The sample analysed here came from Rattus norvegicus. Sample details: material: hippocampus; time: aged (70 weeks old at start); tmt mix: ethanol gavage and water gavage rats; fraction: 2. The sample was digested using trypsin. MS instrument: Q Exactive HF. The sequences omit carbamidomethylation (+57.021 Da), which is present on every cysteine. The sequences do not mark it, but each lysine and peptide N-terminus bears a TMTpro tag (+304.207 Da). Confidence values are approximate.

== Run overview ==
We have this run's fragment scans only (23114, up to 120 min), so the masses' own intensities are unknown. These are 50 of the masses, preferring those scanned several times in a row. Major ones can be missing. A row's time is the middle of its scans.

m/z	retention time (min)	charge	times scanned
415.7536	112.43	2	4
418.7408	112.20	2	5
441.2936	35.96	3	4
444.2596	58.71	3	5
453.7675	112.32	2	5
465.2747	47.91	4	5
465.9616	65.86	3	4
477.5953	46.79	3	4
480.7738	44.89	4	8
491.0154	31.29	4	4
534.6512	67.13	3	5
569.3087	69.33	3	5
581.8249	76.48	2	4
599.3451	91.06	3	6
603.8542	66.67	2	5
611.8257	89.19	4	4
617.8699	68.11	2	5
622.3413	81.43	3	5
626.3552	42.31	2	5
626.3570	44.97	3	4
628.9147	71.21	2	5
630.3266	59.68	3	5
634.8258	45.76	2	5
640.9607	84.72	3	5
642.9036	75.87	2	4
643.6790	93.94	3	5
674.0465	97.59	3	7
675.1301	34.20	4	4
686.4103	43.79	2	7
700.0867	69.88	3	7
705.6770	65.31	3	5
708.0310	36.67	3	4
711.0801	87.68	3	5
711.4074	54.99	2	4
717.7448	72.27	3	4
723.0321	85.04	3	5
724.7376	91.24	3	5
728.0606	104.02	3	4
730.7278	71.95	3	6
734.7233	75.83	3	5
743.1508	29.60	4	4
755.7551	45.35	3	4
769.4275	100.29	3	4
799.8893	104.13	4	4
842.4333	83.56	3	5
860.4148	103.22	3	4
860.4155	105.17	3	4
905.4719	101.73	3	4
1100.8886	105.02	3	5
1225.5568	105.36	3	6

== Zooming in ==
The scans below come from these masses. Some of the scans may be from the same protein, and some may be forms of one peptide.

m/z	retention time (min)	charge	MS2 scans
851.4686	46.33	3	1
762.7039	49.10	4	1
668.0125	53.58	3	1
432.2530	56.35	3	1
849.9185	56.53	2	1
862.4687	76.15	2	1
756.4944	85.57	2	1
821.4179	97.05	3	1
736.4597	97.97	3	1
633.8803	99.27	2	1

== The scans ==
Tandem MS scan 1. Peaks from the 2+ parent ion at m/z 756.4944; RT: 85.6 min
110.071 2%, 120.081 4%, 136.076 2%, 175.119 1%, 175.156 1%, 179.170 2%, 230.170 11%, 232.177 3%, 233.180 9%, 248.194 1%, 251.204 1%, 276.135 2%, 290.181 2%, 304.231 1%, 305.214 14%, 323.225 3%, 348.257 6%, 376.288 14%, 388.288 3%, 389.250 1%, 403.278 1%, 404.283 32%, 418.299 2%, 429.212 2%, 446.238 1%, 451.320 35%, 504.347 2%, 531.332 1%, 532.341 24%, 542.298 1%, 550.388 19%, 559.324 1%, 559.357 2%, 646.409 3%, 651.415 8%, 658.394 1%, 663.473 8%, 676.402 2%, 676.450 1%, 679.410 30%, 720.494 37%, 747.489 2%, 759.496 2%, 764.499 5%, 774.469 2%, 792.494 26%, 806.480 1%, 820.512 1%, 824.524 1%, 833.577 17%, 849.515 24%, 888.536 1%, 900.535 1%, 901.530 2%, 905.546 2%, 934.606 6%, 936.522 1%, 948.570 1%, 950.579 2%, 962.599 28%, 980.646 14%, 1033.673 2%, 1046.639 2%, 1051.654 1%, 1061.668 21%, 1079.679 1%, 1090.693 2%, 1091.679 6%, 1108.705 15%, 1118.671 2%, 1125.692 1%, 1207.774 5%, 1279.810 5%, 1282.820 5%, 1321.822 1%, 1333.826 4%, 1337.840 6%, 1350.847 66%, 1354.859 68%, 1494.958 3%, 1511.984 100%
Peptide matches:
* VQFLGLVK	confident
Marked peaks: 120.081: F immonium, 276.135: internal QF, 305.214: intact tag, 376.288: a1, 404.283: b1, 446.238: internal QFLG, 451.320: y1, 504.347: a2, 532.341: b2, 550.388: y2, 651.415: a3, 663.473: y3, 679.410: b3, 720.494: y4, 747.489: precursor-H2O^2, 764.499: a4, 792.494: b4, 833.577: y5, 849.515: b5, 934.606: a6, 962.599: b6, 980.646: y6, 1033.673: a7, 1061.668: b7, 1091.679: y7-NH3, 1108.705: y7, 1511.984: precursor

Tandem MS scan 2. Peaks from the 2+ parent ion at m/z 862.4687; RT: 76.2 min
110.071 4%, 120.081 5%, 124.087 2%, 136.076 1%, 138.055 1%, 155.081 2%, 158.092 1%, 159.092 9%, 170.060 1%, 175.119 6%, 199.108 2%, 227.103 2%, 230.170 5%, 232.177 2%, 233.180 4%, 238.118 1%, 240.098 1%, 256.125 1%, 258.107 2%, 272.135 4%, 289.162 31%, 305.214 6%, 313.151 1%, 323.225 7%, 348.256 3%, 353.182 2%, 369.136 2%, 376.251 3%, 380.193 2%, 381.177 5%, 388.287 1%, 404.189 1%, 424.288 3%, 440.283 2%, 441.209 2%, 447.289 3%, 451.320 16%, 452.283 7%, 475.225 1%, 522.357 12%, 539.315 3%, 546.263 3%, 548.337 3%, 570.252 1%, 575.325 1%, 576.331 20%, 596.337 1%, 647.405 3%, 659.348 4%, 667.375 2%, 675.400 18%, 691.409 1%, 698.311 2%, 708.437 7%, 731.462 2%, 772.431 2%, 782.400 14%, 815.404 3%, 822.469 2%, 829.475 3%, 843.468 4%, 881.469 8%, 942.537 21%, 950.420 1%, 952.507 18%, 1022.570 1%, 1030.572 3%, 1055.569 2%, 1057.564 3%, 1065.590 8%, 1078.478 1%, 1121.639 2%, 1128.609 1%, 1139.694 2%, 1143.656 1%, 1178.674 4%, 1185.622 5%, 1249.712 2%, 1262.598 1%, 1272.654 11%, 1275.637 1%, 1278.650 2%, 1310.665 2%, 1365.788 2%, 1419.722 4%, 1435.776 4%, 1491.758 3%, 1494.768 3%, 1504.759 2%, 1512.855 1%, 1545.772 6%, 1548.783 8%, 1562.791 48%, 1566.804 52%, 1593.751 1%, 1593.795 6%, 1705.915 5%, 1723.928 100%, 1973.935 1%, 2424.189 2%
Peptide matches:
* FSGADVAILAADNR	confident
Marked peaks: 120.081: F immonium, 158.092: y1-NH3, 175.119: y1, 258.107: internal AAD, 272.135: y2-NH3, 289.162: y2, 305.214: intact tag, 404.189: y3, 424.288: a1, 452.283: b1, 475.225: y4, 539.315: b2, 546.263: y5, 596.337: b3, 659.348: y6, 667.375: b4, 772.431: y7, 782.400: b5, 843.468: y8, 881.469: b6, 942.537: y9, 952.507: b7, 1057.564: y10, 1065.590: b8, 1128.609: y11, 1178.674: b9, 1185.622: y12, 1249.712: b10, 1272.654: y13, 1435.776: b12, 1723.928: precursor

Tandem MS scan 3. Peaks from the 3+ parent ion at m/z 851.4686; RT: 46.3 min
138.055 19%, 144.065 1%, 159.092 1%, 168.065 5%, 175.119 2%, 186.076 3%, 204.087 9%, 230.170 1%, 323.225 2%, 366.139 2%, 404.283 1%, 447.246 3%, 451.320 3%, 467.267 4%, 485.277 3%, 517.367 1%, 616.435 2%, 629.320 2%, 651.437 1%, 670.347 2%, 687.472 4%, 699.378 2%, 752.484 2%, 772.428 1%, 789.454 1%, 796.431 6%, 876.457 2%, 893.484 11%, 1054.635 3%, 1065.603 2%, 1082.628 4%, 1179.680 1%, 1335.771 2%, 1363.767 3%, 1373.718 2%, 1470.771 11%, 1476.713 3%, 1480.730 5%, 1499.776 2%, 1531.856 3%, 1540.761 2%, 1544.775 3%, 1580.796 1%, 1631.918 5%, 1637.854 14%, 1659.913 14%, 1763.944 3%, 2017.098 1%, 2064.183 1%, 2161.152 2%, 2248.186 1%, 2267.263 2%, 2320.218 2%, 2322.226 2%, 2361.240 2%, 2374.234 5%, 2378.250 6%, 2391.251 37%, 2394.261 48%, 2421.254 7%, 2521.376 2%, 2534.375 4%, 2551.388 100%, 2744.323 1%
Peptide matches:
* SSGPRPPVPPSPAQPPPGVSPSR	confident
Marked peaks: 175.119: y1, 447.246: y9^2, 699.378: y7, 772.428: b5-NH3, 789.454: b5, 796.431: y8, 876.457: y9-NH3, 893.484: y9, 1054.635: a8, 1065.603: b8-NH3, 1082.628: b8, 1179.680: b9, 1335.771: a11, 1363.767: b11, 1373.718: y14, 1470.771: y15, 1531.856: b13, 1631.918: a14, 1659.913: b14, 1763.944: y18, 2017.098: y20, 2161.152: y22, 2361.240: b22-NH3

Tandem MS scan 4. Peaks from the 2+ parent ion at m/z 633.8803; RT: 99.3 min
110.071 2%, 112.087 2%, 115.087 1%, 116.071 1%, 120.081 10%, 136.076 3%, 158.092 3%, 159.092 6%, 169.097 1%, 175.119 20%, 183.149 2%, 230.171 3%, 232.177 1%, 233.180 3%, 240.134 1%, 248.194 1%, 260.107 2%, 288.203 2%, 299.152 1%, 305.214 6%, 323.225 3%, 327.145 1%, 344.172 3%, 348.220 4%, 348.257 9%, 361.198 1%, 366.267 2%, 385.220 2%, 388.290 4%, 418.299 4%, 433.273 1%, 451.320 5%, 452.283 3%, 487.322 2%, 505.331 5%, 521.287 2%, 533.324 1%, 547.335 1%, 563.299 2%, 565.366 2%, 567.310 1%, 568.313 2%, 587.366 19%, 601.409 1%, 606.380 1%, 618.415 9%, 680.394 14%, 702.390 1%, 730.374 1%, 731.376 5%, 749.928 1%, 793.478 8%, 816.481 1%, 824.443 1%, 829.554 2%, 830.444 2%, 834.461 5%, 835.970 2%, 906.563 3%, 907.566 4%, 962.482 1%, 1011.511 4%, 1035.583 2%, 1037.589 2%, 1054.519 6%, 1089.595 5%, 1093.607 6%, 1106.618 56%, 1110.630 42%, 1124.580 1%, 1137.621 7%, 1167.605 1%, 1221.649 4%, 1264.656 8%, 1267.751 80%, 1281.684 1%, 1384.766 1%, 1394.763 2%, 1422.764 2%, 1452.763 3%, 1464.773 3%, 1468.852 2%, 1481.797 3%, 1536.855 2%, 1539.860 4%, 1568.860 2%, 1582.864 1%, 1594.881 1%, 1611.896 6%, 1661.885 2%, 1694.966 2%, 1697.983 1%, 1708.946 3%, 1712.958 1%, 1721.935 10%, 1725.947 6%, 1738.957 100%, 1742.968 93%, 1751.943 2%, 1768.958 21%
Peptide matches:
* FLDLLWR	fairly confident
Marked peaks: 112.087: R-NH3 immonium, 120.081: F immonium, 158.092: y1-NH3, 159.092: W immonium, 175.119: y1, 305.214: intact tag, 344.172: y2-NH3, 361.198: y2, 452.283: b1, 565.366: b2, 587.366: y4, 680.394: b3, 702.390: y5, 793.478: b4, 906.563: b5

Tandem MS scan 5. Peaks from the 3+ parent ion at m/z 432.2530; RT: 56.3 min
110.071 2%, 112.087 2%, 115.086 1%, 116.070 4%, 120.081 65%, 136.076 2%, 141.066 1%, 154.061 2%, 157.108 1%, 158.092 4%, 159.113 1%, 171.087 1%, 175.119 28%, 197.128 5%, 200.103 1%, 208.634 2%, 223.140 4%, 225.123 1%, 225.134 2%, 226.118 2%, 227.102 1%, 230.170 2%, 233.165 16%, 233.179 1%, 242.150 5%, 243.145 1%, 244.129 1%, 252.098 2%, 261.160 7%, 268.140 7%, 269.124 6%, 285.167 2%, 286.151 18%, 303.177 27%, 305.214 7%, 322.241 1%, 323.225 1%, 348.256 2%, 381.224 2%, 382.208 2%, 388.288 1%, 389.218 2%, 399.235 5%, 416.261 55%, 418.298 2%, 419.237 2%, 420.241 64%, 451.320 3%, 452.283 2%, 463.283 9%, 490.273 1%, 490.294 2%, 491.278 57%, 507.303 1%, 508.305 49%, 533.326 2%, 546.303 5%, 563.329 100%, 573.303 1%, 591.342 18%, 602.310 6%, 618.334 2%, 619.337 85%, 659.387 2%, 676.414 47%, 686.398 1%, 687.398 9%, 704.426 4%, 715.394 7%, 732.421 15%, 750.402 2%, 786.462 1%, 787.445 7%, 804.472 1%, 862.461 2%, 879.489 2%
Peptide matches:
* DAQLFIQR	confident
Marked peaks: 112.087: R-NH3 immonium, 120.081: F immonium, 157.108: y1-H2O, 158.092: y1-NH3, 175.119: y1, 200.103: internal AQ, 208.634: y3^2, 233.165: internal LF-CO, 242.150: internal QL, 261.160: internal LF, 285.167: y2-H2O, 286.151: y2-NH3, 303.177: y2, 305.214: intact tag, 389.218: internal QLF, 399.235: y3-NH3, 416.261: y3, 420.241: b1, 463.283: a2, 491.278: b2, 546.303: y4-NH3, 563.329: y4, 591.342: a3, 602.310: b3-NH3, 619.337: b3, 659.387: y5-NH3, 676.414: y5, 704.426: a4, 715.394: b4-NH3, 732.421: b4, 787.445: y6-NH3, 804.472: y6, 862.461: b5-NH3, 879.489: b5

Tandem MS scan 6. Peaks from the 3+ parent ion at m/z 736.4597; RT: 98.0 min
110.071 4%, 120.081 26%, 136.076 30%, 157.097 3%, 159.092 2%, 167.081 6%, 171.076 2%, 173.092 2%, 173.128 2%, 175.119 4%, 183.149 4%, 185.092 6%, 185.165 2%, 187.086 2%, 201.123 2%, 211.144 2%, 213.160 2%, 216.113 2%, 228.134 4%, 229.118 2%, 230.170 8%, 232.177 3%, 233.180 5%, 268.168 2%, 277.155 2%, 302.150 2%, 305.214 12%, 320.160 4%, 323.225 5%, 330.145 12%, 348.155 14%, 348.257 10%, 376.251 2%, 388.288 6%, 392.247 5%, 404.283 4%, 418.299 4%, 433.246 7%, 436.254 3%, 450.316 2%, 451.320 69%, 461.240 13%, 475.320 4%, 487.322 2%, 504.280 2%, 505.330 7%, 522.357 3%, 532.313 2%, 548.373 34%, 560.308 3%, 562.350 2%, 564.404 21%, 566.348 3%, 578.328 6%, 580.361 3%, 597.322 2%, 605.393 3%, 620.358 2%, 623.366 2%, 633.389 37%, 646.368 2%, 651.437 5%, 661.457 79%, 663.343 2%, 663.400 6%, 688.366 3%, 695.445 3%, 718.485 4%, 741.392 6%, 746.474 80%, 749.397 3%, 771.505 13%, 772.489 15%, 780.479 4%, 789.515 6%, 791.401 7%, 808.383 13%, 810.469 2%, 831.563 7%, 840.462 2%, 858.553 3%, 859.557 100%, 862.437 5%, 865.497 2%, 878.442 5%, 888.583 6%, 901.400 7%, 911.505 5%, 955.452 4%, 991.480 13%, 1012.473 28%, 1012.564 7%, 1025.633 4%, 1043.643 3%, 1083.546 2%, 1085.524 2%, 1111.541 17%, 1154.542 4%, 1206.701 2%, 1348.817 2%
Peptide matches:
* SLQLIPSYLVQPLK	confident
Marked peaks: 136.076: Y immonium, 157.097: internal PS-CO, 167.081: internal PS-H2O, 183.149: internal IP-CO, 185.092: internal PS, 185.165: internal LV-CO, 211.144: internal IP, 213.160: internal LV, 228.134: internal VQ, 277.155: internal YL, 305.214: intact tag, 330.145: internal PSY-H2O, 348.155: internal PSY, 392.247: b1, 451.320: y1, 461.240: internal IPSY, 487.322: b2-H2O, 504.280: internal YLVQ, 505.330: b2, 560.308: internal PSYLV, 564.404: y2, 605.393: a3, 633.389: b3, 661.457: y3, 688.366: internal PSYLVQ, 746.474: b4, 771.505: y4-H2O, 772.489: y4-NH3, 789.515: y4, 831.563: a5, 859.557: b5, 888.583: y5, 1025.633: b7-H2O, 1043.643: b7, 1206.701: b8, 1348.817: y9

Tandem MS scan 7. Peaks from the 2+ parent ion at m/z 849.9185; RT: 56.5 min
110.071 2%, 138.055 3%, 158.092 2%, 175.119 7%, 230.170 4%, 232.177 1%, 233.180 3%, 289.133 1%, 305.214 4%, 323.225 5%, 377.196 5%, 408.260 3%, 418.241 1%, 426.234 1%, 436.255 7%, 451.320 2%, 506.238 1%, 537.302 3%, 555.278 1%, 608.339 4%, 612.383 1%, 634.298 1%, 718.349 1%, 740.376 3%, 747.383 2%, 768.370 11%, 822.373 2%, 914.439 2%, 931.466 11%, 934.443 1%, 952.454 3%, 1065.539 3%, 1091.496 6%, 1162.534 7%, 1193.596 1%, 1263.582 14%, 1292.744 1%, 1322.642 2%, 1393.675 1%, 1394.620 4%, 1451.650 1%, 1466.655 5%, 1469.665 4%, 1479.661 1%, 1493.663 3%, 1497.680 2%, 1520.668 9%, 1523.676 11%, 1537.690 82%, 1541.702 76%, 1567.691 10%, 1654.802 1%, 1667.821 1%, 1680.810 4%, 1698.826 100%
Peptide matches:
* MTACPSLQEAMR	confident
Marked peaks: 158.092: y1-NH3, 175.119: y1, 289.133: y2-NH3, 305.214: intact tag, 377.196: y3, 408.260: a1, 426.234: internal PSLQ, 436.255: b1, 506.238: y4, 537.302: b2, 555.278: internal PSLQE, 608.339: b3, 634.298: y5, 740.376: a4, 747.383: y6, 768.370: b4, 914.439: y8-NH3, 931.466: y8, 934.443: b6-H2O, 952.454: b6, 1065.539: b7, 1091.496: y9, 1162.534: y10, 1193.596: b8, 1263.582: y11, 1322.642: b9, 1393.675: b10, 1698.826: precursor

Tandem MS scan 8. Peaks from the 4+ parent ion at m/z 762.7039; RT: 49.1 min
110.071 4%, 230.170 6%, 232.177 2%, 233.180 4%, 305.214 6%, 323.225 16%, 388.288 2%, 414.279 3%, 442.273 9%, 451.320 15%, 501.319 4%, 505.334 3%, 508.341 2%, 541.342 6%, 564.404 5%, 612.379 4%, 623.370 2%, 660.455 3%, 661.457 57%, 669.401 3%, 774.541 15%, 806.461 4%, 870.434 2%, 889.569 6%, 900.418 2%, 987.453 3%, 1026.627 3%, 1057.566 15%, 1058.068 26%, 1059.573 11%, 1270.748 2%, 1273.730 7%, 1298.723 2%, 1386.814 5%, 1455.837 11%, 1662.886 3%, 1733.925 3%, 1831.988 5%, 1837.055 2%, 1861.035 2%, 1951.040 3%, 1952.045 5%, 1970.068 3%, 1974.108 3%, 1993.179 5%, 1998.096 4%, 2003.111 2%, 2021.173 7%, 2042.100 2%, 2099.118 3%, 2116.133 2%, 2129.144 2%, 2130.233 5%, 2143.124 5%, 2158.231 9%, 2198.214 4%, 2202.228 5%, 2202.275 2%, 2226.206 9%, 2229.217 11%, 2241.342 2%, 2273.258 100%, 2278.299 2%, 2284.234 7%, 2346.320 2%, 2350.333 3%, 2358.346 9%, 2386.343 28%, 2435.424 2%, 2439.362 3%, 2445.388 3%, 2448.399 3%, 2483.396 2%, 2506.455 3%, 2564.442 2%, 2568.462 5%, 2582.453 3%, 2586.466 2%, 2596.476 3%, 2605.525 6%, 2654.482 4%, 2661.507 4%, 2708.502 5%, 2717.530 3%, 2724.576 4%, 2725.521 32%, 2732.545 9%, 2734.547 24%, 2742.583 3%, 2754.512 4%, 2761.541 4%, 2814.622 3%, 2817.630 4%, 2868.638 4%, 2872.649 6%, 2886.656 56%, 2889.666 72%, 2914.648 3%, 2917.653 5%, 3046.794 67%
Peptide matches: no reliable match

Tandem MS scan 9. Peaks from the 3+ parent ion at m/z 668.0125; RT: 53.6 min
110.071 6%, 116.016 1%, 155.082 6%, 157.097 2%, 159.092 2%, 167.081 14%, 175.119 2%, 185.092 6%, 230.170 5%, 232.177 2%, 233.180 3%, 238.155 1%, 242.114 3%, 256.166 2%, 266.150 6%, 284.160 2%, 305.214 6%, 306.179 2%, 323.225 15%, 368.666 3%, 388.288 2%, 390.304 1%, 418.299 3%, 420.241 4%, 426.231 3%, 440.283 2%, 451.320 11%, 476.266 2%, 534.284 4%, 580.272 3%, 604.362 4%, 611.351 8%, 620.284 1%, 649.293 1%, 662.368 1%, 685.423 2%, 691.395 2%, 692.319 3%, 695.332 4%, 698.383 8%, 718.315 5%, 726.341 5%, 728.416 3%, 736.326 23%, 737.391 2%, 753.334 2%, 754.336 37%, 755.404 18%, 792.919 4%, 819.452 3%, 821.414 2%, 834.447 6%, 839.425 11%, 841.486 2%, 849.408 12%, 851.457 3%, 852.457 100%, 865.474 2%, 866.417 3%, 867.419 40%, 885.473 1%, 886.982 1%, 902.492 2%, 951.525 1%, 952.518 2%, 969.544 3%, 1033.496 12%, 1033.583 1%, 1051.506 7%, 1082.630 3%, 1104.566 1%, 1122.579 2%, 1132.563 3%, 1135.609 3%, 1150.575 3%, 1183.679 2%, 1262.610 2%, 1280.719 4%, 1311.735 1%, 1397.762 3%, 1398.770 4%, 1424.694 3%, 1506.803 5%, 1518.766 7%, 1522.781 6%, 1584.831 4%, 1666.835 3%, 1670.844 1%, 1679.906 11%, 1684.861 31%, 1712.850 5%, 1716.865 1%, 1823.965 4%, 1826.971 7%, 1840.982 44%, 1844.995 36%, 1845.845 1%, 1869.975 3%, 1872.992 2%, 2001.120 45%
Peptide matches:
* DCSSIPSVPGSCK	confident
Marked peaks: 155.082: internal PG, 157.097: internal PS-CO, 167.081: internal PS-H2O, 185.092: internal PS, 242.114: internal PGS, 266.150: internal PSV-H2O, 284.160: internal PSV, 305.214: intact tag, 306.179: y2^2, 420.241: b1, 451.320: y1, 476.266: y6^2, 580.272: b2, 611.351: y2, 649.293: b3-H2O, 698.383: y3, 726.341: a4, 736.326: b4-H2O, 737.391: y4-H2O, 754.336: b4, 755.404: y4, 834.447: y5-H2O, 839.425: a5, 849.408: b5-H2O, 852.457: y5, 867.419: b5, 951.525: y6, 1033.496: b7-H2O, 1051.506: b7, 1122.579: a8, 1132.563: b8-H2O, 1135.609: y8, 1150.575: b8

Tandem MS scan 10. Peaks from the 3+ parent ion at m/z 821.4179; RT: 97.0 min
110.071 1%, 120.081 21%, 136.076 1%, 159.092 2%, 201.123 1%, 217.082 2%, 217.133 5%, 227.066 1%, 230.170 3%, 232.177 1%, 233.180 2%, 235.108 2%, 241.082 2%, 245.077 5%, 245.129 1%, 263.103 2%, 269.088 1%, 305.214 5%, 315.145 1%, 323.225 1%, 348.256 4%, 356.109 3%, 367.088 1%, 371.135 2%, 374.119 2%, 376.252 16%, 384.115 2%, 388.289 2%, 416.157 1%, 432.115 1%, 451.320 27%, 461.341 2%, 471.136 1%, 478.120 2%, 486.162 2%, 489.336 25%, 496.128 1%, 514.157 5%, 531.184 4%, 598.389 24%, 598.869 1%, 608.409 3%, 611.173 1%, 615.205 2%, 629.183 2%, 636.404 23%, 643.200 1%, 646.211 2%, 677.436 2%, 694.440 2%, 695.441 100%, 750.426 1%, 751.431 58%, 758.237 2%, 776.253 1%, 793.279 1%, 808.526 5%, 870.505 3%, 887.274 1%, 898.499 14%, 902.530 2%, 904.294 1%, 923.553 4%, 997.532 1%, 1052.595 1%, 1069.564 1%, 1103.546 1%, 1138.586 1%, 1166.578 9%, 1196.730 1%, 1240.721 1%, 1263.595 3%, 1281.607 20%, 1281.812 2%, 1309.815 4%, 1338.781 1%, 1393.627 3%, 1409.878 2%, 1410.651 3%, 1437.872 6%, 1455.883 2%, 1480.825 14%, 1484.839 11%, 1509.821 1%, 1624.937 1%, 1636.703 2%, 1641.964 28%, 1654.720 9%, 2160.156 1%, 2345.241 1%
Peptide matches:
* ALFDFNGN[Ammonia-loss]DEEDLPFK	leaning
Marked peaks: 120.081: F immonium, 217.082: internal DE-CO, 217.133: internal PF-CO, 227.066: internal DE-H2O, 235.108: internal FD-CO, 245.077: internal DE, 245.129: internal PF, 263.103: internal FD, 269.088: internal NGN[Ammonia-loss], 305.214: intact tag, 348.256: a1, 356.109: internal DEE-H2O, 374.119: internal DEE, 376.252: b1, 384.115: internal NGN[Ammonia-loss]D, 416.157: internal FNGN[Ammonia-loss], 451.320: y1, 461.341: a2, 471.136: internal N[Ammonia-loss]DEE, 489.336: b2, 598.389: y2, 608.409: a3, 636.404: b3, 695.441: y3, 751.431: b4, 808.526: y4, 870.505: a5, 898.499: b5, 923.553: y5, 1052.595: y6, 1069.564: b7, 1138.586: a8, 1166.578: b8, 1263.595: b9-H2O, 1281.607: b9, 1393.627: b10-NH3, 1410.651: b10, 1636.703: b12-H2O, 1654.720: b12

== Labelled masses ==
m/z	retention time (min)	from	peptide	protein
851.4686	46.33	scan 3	SSGPRPPVPPSPAQPPPGVSPSR	Crk
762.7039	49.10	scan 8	unassigned	-
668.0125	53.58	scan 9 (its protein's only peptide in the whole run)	DCSSIPSVPGSCK	Ephb2 (rests on one peptide)
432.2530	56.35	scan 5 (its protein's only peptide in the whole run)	DAQLFIQR	Cat (rests on one peptide)
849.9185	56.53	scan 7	MTACPSLQEAMR	Kndc1
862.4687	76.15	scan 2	FSGADVAILAADNR	Kndc1
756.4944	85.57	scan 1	VQFLGLVK	Kndc1
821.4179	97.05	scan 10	ALFDFNGN[Ammonia-loss]DEEDLPFK (uncertain)	Crk, if the peptide is right
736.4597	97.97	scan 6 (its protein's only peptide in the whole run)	SLQLIPSYLVQPLK	Cep104 (rests on one peptide)
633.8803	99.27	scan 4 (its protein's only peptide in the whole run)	FLDLLWR	Dolpp1 (rests on one peptide)

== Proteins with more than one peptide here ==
- Scans 1, 2 and 7: 3 peptides of Kinase non-catalytic C-lobe domain-containing protein 1 (Kndc1, D4A8Q2). These scans cover residues 874-885, 1173-1180 and 1702-1715 of its 1742 residues.